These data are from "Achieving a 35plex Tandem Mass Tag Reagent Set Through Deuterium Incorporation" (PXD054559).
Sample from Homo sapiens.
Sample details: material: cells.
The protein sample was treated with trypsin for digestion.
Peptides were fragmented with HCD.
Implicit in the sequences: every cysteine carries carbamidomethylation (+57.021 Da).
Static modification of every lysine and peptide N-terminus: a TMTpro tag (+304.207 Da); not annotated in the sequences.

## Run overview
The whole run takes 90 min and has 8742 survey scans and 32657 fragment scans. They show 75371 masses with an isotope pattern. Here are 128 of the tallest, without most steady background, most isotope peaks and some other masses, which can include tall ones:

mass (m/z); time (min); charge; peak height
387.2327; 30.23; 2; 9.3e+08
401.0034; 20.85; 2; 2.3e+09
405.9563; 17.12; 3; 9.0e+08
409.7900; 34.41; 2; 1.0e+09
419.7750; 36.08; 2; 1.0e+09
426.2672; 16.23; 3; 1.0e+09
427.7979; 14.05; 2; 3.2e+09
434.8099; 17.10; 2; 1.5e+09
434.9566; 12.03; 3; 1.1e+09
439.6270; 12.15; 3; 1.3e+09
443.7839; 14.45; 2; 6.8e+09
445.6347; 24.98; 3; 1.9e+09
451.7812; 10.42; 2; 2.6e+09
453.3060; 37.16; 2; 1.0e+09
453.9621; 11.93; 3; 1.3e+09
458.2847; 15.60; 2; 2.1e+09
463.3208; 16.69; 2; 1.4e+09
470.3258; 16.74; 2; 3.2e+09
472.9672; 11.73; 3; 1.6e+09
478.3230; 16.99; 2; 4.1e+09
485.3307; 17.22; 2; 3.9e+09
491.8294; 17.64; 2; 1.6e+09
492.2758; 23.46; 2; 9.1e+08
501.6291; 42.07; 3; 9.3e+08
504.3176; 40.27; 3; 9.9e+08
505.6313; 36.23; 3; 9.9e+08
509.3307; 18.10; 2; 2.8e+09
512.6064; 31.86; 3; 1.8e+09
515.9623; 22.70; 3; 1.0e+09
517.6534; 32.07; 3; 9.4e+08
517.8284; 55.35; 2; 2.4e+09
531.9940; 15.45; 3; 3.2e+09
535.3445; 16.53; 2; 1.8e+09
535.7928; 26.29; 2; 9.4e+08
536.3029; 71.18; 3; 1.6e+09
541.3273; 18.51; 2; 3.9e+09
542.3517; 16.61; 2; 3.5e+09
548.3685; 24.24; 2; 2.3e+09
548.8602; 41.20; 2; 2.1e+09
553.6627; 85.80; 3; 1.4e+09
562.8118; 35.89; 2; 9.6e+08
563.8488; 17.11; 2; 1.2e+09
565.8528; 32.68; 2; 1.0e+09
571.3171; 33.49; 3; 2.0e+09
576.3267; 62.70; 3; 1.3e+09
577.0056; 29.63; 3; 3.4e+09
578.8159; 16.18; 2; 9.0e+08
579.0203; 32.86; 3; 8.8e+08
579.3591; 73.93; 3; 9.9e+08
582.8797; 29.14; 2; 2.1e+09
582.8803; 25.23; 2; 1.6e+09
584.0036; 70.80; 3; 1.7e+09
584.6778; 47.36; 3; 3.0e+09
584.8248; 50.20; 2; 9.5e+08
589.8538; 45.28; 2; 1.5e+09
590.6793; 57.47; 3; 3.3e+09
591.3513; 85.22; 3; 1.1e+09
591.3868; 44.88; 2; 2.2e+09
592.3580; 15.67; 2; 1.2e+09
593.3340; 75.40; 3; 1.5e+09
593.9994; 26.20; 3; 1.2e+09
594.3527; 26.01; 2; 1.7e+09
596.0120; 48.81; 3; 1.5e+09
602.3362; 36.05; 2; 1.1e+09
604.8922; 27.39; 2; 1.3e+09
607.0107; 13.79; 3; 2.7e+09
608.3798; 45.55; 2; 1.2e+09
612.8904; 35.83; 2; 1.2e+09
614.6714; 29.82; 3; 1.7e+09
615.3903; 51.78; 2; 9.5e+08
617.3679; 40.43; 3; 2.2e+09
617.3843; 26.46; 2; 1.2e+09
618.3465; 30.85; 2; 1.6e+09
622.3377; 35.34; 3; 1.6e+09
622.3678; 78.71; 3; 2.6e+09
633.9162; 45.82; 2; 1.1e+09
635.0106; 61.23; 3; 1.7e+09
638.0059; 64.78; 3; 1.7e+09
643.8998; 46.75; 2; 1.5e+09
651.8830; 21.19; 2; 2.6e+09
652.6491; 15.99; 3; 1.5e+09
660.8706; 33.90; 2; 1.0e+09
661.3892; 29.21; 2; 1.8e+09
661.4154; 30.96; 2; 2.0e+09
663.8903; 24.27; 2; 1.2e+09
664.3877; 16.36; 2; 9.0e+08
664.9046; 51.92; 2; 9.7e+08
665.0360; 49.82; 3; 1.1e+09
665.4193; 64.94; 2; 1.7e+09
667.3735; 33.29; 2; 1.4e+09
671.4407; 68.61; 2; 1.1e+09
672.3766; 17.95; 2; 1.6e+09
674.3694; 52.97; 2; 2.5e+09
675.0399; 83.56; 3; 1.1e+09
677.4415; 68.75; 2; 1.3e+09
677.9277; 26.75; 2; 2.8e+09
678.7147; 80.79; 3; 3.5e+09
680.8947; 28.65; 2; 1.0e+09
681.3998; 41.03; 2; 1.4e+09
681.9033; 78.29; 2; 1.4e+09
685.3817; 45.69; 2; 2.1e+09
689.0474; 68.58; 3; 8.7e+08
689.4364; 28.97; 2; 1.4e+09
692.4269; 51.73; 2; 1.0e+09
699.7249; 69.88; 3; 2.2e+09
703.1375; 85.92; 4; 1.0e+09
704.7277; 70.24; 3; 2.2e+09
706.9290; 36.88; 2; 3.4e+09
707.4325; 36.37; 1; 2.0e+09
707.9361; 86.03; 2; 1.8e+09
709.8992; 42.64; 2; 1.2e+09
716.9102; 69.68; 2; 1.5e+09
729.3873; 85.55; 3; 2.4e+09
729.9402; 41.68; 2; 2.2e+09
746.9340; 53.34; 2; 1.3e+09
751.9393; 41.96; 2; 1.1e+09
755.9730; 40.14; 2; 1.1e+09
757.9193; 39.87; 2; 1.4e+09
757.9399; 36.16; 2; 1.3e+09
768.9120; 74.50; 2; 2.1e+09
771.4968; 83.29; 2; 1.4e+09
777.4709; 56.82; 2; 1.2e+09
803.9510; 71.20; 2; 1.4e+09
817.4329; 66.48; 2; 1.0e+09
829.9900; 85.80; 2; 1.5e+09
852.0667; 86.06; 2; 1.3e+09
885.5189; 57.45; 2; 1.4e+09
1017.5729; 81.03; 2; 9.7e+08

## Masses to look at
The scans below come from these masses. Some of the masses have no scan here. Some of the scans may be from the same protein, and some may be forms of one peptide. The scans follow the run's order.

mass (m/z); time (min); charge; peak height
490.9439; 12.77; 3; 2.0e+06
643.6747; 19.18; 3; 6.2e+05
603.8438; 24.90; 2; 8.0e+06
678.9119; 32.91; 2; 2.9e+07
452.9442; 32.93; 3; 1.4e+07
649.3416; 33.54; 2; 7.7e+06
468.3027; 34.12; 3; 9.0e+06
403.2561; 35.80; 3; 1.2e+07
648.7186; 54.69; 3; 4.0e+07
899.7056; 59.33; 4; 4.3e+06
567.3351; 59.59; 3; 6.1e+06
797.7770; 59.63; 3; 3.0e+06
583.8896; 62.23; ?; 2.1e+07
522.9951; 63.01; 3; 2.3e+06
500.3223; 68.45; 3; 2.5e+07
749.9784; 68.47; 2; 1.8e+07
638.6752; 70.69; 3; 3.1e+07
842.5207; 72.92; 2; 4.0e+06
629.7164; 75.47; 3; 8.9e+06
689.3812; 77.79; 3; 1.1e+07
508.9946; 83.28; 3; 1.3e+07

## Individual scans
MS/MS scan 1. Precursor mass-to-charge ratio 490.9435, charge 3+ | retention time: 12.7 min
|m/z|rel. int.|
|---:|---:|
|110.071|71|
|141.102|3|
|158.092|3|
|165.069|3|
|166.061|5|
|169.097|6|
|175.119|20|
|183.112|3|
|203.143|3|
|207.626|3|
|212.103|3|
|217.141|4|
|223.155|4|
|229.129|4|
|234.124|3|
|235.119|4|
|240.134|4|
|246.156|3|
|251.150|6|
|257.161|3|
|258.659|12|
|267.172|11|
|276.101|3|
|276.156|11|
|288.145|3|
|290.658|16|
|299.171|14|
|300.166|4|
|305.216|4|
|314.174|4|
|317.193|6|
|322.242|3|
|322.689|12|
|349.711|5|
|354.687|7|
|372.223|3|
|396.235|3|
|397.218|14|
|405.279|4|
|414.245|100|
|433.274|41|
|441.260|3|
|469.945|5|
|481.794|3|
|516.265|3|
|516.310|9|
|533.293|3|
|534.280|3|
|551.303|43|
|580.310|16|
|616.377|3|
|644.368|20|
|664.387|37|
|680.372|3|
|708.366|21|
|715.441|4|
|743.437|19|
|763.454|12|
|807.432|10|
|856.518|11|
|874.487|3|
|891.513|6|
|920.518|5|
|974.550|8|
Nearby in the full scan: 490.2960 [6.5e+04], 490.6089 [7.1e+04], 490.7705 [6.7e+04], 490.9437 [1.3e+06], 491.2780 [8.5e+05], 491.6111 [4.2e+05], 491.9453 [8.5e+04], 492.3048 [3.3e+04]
Peak annotations:
175.12  y1
246.16  y2
317.19  y3
414.25  y4
207.63  y4²⁺
551.30  y5
276.16  y5²⁺
664.39  y6
763.45  y7
891.51  y8
433.27  b1
580.31  b2
708.37  b3
807.43  b4
920.52  b5
158.09  y1-NH3
229.13  y2-NH3
300.17  y3-NH3
396.24  y4-H2O
397.22  y4-NH3
534.28  y5-NH3
874.49  y8-NH3
974.55  y9-CH4SO
516.31  b2-CH4SO
644.37  b3-CH4SO
743.44  b4-CH4SO
856.52  b5-CH4SO
405.28  a1
680.37  a3
141.10  internal PA-CO
169.10  internal PA
223.16  internal LH-CO
235.12  internal HP
240.13  internal PAA
251.15  internal LH
276.10  internal M[Oxidation]Q
110.07  immonium H
305.22  intact tag
Candidate peptides:
1. QM[Oxidation]QVLHPAAR | almost certain, 99%
From: T-complex protein 1 subunit delta (CCT4, P50991)

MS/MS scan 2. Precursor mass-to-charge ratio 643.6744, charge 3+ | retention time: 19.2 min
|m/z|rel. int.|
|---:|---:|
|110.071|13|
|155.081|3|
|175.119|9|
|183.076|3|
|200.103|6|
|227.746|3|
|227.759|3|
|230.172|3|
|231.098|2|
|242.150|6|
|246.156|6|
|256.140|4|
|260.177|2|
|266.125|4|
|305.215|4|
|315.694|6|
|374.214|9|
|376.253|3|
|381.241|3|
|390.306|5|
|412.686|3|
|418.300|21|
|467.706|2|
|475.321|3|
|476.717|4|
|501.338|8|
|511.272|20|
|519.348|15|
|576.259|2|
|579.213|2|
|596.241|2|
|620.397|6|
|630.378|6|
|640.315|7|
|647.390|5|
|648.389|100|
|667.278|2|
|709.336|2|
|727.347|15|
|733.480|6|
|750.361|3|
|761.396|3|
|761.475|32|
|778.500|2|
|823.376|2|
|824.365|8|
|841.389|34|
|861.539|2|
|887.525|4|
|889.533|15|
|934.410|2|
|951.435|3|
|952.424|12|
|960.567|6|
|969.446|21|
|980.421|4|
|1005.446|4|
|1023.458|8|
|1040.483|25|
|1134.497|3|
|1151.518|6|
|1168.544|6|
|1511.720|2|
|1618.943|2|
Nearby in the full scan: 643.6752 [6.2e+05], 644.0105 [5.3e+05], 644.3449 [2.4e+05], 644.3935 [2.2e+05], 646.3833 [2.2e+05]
Peak annotations:
175.12  y1
246.16  y2
374.21  y3
511.27  y4
256.14  y4²⁺
640.32  y5
727.35  y6
841.39  y7
969.45  y8
1040.48  y9
1168.54  y10
1511.72  y13
418.30  b1
519.35  b2
648.39  b3
761.48  b4
889.53  b5
960.57  b6
709.34  y6-H2O
823.38  y7-H2O
824.37  y7-NH3
412.69  y7-NH3²⁺
951.44  y8-H2O
952.42  y8-NH3
476.72  y8-NH3²⁺
1023.46  y9-NH3
1151.52  y10-NH3
576.26  y10-NH3²⁺
501.34  b2-H2O
630.38  b3-H2O
390.31  a1
620.40  a3
733.48  a4
861.54  a5
200.10  internal QA
231.10  internal TE
242.15  internal LQ
266.13  internal HQ
110.07  immonium H
305.22  intact tag
Candidate peptides:
1. ITELQAQNSEHQAR | almost certain, 99%
From: Progesterone-induced-blocking factor 1 (PIBF1, Q8WXW3)

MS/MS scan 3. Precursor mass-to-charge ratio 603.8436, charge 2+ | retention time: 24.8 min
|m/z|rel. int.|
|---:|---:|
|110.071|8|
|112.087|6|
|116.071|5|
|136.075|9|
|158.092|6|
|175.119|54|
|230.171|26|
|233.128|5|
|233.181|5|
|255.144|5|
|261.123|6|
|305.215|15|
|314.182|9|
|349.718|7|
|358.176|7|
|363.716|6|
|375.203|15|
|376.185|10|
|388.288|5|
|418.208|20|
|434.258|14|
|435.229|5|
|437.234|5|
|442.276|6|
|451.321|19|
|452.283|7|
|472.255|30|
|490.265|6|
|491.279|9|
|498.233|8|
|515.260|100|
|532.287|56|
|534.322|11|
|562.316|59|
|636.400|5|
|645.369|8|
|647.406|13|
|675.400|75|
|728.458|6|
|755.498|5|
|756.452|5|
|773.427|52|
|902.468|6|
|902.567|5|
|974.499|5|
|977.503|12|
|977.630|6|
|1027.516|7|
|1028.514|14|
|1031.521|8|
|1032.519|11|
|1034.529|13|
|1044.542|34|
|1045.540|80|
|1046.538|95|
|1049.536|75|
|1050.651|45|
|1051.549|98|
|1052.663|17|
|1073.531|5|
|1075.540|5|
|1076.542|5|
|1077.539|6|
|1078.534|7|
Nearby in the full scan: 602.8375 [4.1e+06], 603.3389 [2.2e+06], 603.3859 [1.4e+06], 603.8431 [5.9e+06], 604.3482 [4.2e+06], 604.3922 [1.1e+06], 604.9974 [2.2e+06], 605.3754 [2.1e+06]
Peak annotations:
175.12  y1
435.23  y3
532.29  y4
645.37  y5
773.43  y7
434.26  b1
491.28  b2
562.32  b3
675.40  b4
158.09  y1-NH3
418.21  y3-NH3
515.26  y4-NH3
534.32  a3
647.41  a4
358.18  internal PPY
112.09  immonium R-NH3
136.08  immonium Y
305.22  intact tag
Candidate peptides:
1. EGALPPYR | almost certain, 99%
From: General transcription factor 3C polypeptide 5 (GTF3C5, Q9Y5Q8)

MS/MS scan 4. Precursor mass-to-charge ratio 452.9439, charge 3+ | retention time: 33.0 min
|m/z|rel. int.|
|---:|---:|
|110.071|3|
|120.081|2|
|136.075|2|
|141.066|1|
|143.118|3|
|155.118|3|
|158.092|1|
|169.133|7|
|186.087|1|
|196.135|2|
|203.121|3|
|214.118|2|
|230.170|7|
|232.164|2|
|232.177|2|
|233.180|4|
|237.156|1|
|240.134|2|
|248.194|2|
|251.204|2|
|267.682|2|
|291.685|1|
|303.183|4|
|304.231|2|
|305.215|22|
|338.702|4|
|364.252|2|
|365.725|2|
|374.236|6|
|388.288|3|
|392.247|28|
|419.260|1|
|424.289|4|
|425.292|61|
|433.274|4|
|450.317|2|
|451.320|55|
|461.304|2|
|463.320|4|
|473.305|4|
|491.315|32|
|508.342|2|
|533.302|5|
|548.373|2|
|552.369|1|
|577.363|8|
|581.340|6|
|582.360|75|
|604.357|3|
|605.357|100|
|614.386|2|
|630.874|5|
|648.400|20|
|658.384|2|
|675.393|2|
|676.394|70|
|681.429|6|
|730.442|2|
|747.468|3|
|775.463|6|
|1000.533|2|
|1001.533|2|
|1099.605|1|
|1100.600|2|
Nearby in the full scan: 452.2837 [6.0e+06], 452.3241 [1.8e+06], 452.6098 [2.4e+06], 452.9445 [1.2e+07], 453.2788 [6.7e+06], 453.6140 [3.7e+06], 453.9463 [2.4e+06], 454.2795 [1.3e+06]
Peak annotations:
451.32  y1
582.36  y2
291.69  y2²⁺
681.43  y3
392.25  b1
491.32  b2
605.36  b3
676.39  b4
775.46  b5
473.31  b2-H2O
658.38  b4-H2O
364.25  a1
463.32  a2
577.36  a3
648.40  a4
747.47  a5
158.09  internal NA-CO
186.09  internal NA
214.12  internal VN
305.22  intact tag
Candidate peptides:
1. SVNAVMK | almost certain, 99%
From: T-complex protein 1 subunit delta (CCT4, P50991)

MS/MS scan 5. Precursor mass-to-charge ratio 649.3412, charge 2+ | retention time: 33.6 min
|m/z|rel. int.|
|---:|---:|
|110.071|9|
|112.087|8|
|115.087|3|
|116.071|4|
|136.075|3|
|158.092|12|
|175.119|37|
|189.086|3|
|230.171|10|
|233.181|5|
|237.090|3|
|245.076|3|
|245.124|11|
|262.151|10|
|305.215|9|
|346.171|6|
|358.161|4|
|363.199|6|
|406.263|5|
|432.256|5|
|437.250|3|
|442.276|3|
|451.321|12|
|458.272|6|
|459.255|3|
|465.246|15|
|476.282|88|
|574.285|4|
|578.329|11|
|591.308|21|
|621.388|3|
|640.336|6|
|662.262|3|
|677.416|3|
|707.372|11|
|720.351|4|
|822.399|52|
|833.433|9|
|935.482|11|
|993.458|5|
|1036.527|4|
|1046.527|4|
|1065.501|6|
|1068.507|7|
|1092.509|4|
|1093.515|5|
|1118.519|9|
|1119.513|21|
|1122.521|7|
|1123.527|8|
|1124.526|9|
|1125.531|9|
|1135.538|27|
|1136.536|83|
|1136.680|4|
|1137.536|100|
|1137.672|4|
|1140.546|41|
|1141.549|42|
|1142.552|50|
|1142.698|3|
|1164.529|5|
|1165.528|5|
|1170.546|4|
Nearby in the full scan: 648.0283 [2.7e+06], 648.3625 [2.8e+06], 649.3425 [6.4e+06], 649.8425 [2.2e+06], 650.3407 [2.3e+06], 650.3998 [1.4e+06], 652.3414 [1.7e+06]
Peak annotations:
175.12  y1
262.15  y2
363.20  y3
476.28  y4
591.31  y5
720.35  y6
833.43  y7
465.25  b1
578.33  b2
707.37  b3
822.40  b4
935.48  b5
1036.53  b6
158.09  y1-NH3
245.12  y2-NH3
346.17  y3-NH3
458.27  y4-H2O
459.26  y4-NH3
574.29  y5-NH3
437.25  a1
640.34  p-H2O²⁺
358.16  internal LED
112.09  immonium R-NH3
305.22  intact tag
Candidate peptides:
1. CLEDLTSR | almost certain, 99%
From: Nuclear pore complex protein Nup85 (NUP85, Q9BW27)

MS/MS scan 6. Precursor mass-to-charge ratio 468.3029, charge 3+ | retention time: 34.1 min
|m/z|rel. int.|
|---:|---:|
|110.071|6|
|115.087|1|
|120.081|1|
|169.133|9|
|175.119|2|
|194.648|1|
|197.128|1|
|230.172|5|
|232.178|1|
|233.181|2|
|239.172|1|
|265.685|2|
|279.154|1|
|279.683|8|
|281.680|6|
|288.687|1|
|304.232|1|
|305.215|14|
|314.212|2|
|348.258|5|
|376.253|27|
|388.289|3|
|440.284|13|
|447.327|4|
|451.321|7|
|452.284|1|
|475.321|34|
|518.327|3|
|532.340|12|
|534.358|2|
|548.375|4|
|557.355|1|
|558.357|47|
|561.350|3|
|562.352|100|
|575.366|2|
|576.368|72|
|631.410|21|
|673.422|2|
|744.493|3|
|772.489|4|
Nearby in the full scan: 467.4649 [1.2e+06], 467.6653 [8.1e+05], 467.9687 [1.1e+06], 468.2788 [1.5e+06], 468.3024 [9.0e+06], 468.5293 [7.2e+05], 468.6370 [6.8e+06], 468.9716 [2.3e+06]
Peak annotations:
451.32  y1
534.36  y2
631.41  y3
376.25  b1
475.32  b2
576.37  b3
673.42  b4
772.49  b5
558.36  b3-H2O
348.26  a1
447.33  a2
548.38  a3
744.49  a5
169.13  internal PV-CO
197.13  internal PV
305.22  intact tag
Candidate peptides:
1. AVTPVPT[Dehydrated]K | highly likely, 90%
From: La-related protein 1 (LARP1, Q6PKG0)

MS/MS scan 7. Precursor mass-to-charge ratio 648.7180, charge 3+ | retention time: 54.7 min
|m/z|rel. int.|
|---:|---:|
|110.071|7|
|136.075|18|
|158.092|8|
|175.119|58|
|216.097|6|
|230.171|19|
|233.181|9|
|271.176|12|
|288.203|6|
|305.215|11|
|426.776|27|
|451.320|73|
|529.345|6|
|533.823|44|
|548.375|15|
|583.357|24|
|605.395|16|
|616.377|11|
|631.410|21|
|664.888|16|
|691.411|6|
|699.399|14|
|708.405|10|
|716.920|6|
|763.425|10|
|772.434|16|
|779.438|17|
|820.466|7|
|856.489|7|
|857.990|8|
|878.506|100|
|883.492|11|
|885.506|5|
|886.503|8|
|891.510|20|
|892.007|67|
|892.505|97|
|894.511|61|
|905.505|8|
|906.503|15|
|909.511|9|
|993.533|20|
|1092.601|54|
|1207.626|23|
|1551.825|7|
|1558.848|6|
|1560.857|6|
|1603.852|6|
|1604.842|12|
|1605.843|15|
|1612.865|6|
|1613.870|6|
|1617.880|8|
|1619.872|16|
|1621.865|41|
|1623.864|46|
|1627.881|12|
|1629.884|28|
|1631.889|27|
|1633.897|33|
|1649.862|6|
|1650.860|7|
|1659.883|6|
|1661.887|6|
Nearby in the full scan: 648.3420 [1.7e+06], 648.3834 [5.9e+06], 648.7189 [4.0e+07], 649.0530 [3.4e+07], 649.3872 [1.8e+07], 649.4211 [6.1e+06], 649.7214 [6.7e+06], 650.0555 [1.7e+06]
Peak annotations:
175.12  y1
288.20  y2
529.35  y4
616.38  y5
779.44  y6
878.51  y7
993.53  y8
1092.60  y9
1207.63  y10
426.78  b2²⁺
533.82  b4²⁺
583.36  b5²⁺
664.89  b6²⁺
708.41  b7²⁺
772.43  b8²⁺
158.09  y1-NH3
271.18  y2-NH3
699.40  b7-H2O²⁺
763.43  b8-H2O²⁺
820.47  b9-NH3²⁺
136.08  immonium Y
305.22  intact tag
Candidate peptides:
1. KDVDVYSQILR | almost certain, 99%
From: Nuclear pore complex protein Nup85 (NUP85, Q9BW27)

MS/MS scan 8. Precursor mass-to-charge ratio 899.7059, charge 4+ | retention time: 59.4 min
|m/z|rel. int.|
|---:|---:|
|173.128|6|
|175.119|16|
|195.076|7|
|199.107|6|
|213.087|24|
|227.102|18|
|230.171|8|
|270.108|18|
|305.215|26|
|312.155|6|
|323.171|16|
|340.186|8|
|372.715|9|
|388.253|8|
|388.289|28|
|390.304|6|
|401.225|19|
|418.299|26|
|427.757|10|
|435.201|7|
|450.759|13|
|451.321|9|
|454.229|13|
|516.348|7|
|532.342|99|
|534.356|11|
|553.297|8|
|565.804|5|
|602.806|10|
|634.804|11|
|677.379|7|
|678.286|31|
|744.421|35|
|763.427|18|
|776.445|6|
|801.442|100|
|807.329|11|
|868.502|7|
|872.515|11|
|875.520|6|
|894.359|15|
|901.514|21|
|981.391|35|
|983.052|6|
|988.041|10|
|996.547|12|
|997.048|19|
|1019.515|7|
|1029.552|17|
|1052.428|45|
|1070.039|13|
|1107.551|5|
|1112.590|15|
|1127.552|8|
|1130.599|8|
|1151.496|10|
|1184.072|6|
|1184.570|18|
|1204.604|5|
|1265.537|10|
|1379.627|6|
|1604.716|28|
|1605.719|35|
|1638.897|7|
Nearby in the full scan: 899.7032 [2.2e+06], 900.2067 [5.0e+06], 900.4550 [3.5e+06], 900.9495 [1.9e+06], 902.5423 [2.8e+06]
Peak annotations:
175.12  y1
435.20  y3
678.29  y6
807.33  y7
894.36  y8
981.39  y9
1052.43  y10
1151.50  y11
1265.54  y12
1604.72  y15
1184.07  y19²⁺
418.30  b1
532.34  b2
744.42  b4
801.44  b5
1029.55  b7
1130.60  b8
996.55  b13²⁺
1112.59  b8-H2O
988.04  b13-NH3²⁺
390.30  a1
199.11  internal PE-CO
213.09  internal PD
227.10  internal PE
270.11  internal PDG
340.19  internal PEL
454.23  internal PELN
516.35  internal TK-H2O
534.36  internal TK
553.30  internal PELNV
763.43  internal NDTK
305.22  intact tag
997.05  b13²⁺+i
1605.72  y15+i
Candidate peptides:
1. LNPDGVETVNDTKPELNVASSEGGEMER | almost certain, 99%
From: Microtubule-actin cross-linking factor 1, isoforms 6/7 (MACF1, O94854)

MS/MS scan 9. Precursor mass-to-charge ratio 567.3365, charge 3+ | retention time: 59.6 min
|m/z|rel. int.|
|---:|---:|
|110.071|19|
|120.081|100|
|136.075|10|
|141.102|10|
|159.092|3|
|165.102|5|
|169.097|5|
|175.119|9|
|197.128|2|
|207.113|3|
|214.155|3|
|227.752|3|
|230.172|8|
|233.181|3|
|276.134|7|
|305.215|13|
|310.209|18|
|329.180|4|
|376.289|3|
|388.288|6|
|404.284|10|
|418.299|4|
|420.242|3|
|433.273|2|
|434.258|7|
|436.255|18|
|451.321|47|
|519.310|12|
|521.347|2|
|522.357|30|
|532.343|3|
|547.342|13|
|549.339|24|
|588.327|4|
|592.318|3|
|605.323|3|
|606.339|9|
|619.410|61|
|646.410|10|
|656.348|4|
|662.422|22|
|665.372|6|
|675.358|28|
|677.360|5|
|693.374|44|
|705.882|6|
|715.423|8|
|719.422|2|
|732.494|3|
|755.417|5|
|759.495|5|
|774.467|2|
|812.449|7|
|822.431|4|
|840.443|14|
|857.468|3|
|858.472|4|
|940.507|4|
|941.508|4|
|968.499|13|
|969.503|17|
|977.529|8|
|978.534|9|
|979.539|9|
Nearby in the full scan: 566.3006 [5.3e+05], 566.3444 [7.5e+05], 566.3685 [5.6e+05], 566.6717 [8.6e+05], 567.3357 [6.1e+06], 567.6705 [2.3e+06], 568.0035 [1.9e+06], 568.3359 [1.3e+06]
Peak annotations:
451.32  y1
522.36  y2
619.41  y3
310.21  y3²⁺
732.49  y4
404.28  b1
519.31  b2
606.34  b3
693.37  b4
840.44  b5
968.50  b6
588.33  b3-H2O
675.36  b4-H2O
822.43  b5-H2O
376.29  a1
812.45  a5
940.51  a6
141.10  internal PA-CO
169.10  internal PA
276.13  internal FQ
120.08  immonium F
305.22  intact tag
941.51  a6+i
Candidate peptides:
1. VDSSFQLPAK | almost certain, 99%
From: Phosphatidylinositol 4,5-bisphosphate 5-phosphatase A (INPP5J, Q15735)

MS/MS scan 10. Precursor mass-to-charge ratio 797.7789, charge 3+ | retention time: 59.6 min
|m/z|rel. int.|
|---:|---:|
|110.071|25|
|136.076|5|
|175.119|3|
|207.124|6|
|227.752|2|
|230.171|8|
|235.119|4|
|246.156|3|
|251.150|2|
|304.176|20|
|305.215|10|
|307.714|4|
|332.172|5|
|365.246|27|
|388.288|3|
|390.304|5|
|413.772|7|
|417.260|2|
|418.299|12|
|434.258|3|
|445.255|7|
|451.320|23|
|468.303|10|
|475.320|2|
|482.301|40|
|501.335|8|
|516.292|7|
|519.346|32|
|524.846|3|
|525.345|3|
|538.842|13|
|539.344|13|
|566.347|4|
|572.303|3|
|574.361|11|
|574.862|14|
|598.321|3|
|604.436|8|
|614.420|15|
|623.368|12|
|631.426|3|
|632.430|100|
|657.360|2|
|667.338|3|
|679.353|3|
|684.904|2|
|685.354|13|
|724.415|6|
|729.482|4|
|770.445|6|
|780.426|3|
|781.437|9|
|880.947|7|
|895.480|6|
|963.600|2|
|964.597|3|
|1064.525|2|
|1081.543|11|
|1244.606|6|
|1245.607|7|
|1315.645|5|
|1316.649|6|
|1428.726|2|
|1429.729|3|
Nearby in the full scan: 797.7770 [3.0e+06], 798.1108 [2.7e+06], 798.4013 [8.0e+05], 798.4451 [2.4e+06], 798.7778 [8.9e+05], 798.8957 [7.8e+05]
Peak annotations:
451.32  y1
566.35  y2
623.37  y3
724.42  y4
781.44  y5
895.48  y6
1081.54  y8
1244.61  y9
1315.65  y10
1428.73  y11
418.30  b1
519.35  b2
632.43  b3
729.48  b4
963.60  b6
482.30  b6²⁺
538.84  b7²⁺
574.36  b8²⁺
1064.53  y8-NH3
501.34  b2-H2O
614.42  b3-H2O
390.30  a1
604.44  a3
207.12  internal PH-CO
235.12  internal PH
251.15  internal HL
332.17  internal PPH
445.26  internal IPPH
516.29  internal PPHLA
679.35  internal PPHLAY
110.07  immonium H
136.08  immonium Y
305.22  intact tag
539.34  b7²⁺+i
574.86  b8²⁺+i
1245.61  y9+i
1316.65  y10+i
1429.73  y11+i
Candidate peptides:
1. ITIPPHLAYGENGTGDK | almost certain, 99%
From: Peptidyl-prolyl cis-trans isomerase FKBP10 (FKBP10, Q96AY3)

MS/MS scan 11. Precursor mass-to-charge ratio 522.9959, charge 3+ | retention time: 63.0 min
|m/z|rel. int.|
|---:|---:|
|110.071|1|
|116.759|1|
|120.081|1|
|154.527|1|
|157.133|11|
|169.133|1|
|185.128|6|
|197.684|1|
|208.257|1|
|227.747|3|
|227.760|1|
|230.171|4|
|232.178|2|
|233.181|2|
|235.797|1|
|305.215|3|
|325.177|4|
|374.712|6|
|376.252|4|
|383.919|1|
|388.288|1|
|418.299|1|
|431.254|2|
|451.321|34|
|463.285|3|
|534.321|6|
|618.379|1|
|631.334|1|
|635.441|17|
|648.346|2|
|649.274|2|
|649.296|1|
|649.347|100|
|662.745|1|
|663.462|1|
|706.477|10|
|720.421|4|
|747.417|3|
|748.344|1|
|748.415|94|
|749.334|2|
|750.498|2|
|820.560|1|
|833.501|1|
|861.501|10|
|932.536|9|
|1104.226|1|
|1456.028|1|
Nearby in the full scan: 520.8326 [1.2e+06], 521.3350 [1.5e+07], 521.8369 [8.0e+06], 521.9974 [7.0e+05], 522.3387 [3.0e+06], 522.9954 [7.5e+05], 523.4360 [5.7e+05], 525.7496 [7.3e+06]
Peak annotations:
451.32  y1
635.44  y3
706.48  y4
376.25  b1
463.29  b2
534.32  b3
649.35  b4
748.42  b5
861.50  b6
932.54  b7
631.33  b4-H2O
720.42  a5
833.50  a6
157.13  internal LA-CO
185.13  internal LA
305.22  intact tag
Candidate peptides:
1. ASADVLALAK | almost certain, 99%
From: Putative cytochrome b-c1 complex subunit Rieske-like protein 1 (UQCRFS1P1, P0C7P4) (or a close relative)

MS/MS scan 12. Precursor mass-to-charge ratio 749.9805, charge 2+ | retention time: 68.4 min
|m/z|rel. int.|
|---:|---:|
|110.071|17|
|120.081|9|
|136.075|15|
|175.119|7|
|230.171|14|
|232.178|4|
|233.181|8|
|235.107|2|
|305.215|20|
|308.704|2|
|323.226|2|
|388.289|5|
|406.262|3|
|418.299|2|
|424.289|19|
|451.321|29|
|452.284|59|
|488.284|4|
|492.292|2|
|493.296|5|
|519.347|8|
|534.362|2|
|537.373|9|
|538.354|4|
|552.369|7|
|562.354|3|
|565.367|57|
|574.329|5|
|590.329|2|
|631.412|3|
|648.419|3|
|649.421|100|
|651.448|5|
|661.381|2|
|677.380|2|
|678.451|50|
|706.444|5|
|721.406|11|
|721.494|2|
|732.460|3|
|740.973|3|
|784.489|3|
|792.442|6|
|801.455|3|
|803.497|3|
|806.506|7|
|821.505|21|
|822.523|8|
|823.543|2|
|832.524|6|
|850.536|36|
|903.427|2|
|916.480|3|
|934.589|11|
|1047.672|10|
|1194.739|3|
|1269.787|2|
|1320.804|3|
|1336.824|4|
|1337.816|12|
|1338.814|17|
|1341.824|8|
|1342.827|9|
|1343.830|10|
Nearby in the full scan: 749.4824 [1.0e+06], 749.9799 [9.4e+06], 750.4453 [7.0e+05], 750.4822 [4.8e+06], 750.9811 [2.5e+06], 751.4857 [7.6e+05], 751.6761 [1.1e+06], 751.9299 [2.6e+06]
Peak annotations:
451.32  y1
552.37  y2
649.42  y3
821.51  y5
934.59  y6
1047.67  y7
452.28  b1
565.37  b2
678.45  b3
850.54  b5
534.36  y2-H2O
631.41  y3-H2O
732.46  y4-H2O
803.50  y5-H2O
832.52  b5-H2O
424.29  a1
537.37  a2
740.97  p-H2O²⁺
120.08  immonium F
305.22  intact tag
Candidate peptides:
1. FLLATPTK | almost certain, 99%
From: BTB/POZ domain-containing protein KCTD9 (KCTD9, Q7L273)

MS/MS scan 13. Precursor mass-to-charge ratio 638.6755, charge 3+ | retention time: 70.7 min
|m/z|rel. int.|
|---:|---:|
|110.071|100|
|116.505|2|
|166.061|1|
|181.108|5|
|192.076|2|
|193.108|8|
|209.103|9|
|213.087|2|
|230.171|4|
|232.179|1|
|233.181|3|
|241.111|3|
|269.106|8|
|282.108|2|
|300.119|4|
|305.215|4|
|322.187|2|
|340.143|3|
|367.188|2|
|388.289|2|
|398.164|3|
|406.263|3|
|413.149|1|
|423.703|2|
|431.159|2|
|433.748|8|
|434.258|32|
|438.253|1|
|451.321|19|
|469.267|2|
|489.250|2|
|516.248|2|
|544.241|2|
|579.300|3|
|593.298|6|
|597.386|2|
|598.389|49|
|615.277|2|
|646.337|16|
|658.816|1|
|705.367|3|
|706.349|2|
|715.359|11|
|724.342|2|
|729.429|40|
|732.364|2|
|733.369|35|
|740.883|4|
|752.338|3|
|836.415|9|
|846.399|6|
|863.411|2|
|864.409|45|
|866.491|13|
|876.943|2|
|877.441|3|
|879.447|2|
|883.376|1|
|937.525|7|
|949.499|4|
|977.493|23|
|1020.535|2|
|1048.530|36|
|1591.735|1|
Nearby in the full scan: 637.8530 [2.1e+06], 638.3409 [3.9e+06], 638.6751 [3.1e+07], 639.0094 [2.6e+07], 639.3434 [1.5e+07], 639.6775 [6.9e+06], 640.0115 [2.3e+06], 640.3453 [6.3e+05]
Peak annotations:
451.32  y1
598.39  y2
729.43  y3
866.49  y4
433.75  y4²⁺
937.53  y5
469.27  y5²⁺
740.88  y10²⁺
434.26  b1
646.34  b3
733.37  b4
864.41  b5
977.49  b6
1048.53  b7
593.30  b8²⁺
658.82  b9²⁺
715.36  b4-H2O
846.40  b5-H2O
406.26  a1
836.42  a5
949.50  a6
1020.54  a7
181.11  internal AH-CO
209.10  internal AH
213.09  internal PD
241.11  internal HM-CO
269.11  internal HM
282.11  internal PDS-H2O
300.12  internal PDS
322.19  internal LAH
340.14  internal AHM
431.16  internal PDSM
544.24  internal PDSML
615.28  internal PDSMLA
110.07  immonium H
305.22  intact tag
Candidate peptides:
1. EPDSMLAHMFK | almost certain, 99%
From: BTB/POZ domain-containing protein KCTD9 (KCTD9, Q7L273)

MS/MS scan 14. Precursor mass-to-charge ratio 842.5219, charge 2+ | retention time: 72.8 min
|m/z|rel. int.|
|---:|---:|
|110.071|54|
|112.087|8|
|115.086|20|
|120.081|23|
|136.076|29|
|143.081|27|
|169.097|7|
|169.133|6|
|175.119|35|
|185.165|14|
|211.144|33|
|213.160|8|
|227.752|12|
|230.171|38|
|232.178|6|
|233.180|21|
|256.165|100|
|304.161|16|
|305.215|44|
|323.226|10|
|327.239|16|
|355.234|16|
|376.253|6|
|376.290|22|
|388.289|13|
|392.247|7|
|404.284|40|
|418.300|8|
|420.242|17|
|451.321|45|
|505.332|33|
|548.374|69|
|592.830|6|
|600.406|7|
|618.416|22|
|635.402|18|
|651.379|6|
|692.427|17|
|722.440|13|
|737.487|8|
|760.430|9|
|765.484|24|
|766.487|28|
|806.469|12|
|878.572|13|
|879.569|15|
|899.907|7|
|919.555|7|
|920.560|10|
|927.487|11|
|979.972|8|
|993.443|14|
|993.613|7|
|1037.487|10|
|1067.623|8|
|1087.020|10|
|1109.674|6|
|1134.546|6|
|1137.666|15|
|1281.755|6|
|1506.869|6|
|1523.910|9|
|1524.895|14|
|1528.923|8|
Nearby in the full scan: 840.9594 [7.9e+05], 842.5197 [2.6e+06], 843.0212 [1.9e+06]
Peak annotations:
451.32  y1
548.37  y2
635.40  y3
692.43  y4
806.47  y5
919.56  y6
404.28  b1
505.33  b2
618.42  b3
765.48  b4
878.57  b5
600.41  b3-H2O
376.29  a1
737.49  a4
120.08  immonium F
305.22  intact tag
Candidate peptides:
1. VTLFLNGSPK | almost certain, 99%
From: BTB/POZ domain-containing protein KCTD9 (KCTD9, Q7L273)

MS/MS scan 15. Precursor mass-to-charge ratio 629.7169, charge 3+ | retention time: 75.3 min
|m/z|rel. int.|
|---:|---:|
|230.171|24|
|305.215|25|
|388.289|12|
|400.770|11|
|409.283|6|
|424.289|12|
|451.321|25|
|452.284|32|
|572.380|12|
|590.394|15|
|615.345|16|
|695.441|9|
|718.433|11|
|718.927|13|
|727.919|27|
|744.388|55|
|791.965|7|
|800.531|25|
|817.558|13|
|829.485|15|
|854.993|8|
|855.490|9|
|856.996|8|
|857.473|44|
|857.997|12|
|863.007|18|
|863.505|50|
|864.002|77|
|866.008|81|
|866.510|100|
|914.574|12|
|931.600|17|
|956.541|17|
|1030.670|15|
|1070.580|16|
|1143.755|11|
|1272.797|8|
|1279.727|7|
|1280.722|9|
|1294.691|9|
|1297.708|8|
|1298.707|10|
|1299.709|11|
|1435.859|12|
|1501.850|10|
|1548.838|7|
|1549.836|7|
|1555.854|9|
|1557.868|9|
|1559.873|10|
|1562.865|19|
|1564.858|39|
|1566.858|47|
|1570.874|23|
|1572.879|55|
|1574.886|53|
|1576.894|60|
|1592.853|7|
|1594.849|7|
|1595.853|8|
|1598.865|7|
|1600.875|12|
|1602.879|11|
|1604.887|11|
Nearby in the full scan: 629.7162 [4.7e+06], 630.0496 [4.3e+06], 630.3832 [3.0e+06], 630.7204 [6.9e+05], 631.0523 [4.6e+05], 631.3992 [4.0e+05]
Peak annotations:
451.32  y1
817.56  y4
409.28  y4²⁺
931.60  y5
1030.67  y6
1143.76  y7
572.38  y7²⁺
1272.80  y8
1435.86  y9
718.43  y9²⁺
452.28  b1
615.35  b2
744.39  b3
857.47  b4
956.54  b5
1070.58  b6
1280.72  b8
590.39  y2-NH3
800.53  y4-NH3
400.77  y4-NH3²⁺
914.57  y5-NH3
424.29  a1
305.22  intact tag
Candidate peptides:
1. FYELVNPLRK | almost certain, 99%
From: Progesterone-induced-blocking factor 1 (PIBF1, Q8WXW3)

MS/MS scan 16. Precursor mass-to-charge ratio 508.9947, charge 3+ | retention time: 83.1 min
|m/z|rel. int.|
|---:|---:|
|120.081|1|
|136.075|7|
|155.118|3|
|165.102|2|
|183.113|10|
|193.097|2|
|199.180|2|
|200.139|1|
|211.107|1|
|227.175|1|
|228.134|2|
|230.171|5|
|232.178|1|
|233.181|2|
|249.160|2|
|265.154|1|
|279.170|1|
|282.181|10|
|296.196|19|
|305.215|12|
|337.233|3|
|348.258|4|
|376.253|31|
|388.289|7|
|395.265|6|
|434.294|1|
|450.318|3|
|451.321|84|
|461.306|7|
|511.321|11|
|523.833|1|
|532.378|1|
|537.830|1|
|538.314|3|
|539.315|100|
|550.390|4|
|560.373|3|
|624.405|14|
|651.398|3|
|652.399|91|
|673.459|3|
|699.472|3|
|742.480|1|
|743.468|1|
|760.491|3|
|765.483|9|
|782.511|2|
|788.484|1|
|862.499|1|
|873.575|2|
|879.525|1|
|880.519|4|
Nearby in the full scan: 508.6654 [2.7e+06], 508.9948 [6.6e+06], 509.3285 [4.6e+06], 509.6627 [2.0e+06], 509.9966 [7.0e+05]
Peak annotations:
451.32  y1
550.39  y2
760.49  y4
873.58  y5
376.25  b1
539.32  b2
652.40  b3
765.48  b4
862.50  b5
434.29  y1-NH3
532.38  y2-H2O
742.48  y4-H2O
743.47  y4-NH3
348.26  a1
511.32  a2
624.41  a3
183.11  internal LN[Ammonia-loss]-CO
199.18  internal IL-CO
211.11  internal LN[Ammonia-loss]
227.18  internal IL
136.08  immonium Y
305.22  intact tag
Candidate peptides:
1. AYILN[Ammonia-loss]LVK | more likely than not, 70%
From: T-complex protein 1 subunit delta (CCT4, P50991), if the peptide is right

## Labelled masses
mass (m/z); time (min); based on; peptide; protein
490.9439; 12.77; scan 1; QM[Oxidation]QVLHPAAR; CCT4
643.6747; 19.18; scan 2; ITELQAQNSEHQAR; PIBF1
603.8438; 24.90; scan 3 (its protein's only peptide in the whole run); EGALPPYR; GTF3C5 (rests on one peptide)
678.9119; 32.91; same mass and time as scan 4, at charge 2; SVNAVMK; CCT4
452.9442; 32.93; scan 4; SVNAVMK; CCT4
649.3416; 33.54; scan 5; CLEDLTSR; NUP85
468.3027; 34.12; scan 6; AVTPVPT[Dehydrated]K; LARP1
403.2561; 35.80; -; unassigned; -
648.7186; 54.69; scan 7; KDVDVYSQILR; NUP85
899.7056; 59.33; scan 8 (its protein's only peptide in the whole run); LNPDGVETVNDTKPELNVASSEGGEMER; MACF1 (rests on one peptide)
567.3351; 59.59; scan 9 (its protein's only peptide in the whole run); VDSSFQLPAK; INPP5J (rests on one peptide)
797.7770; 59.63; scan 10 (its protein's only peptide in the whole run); ITIPPHLAYGENGTGDK; FKBP10 (rests on one peptide)
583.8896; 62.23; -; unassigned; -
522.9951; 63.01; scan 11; ASADVLALAK; UQCRFS1P1 (or a close relative)
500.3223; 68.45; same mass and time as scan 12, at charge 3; FLLATPTK; KCTD9
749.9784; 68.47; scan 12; FLLATPTK; KCTD9
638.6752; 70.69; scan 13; EPDSMLAHMFK; KCTD9
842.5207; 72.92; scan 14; VTLFLNGSPK; KCTD9
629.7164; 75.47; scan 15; FYELVNPLRK; PIBF1
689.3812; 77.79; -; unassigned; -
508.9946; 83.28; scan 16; AYILN[Ammonia-loss]LVK (uncertain); CCT4, if the peptide is right

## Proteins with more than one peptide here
- Scans 1 and 4: 2 peptides of T-complex protein 1 subunit delta (CCT4, P50991). These scans cover residues 80-89 and 187-193 of its 539 residues. Scan 16 may belong here too.
- Scans 2 and 15: 2 peptides of Progesterone-induced-blocking factor 1 (PIBF1, Q8WXW3). These scans cover residues 187-196 and 513-526 of its 757 residues.
- Scans 5 and 7: 2 peptides of Nuclear pore complex protein Nup85 (NUP85, Q9BW27). These scans cover residues 59-69 and 603-610 of its 656 residues.
- Scans 12, 13 and 14: 3 peptides of BTB/POZ domain-containing protein KCTD9 (KCTD9, Q7L273). These scans cover residues 4-13, 111-121 and 208-215 of its 389 residues.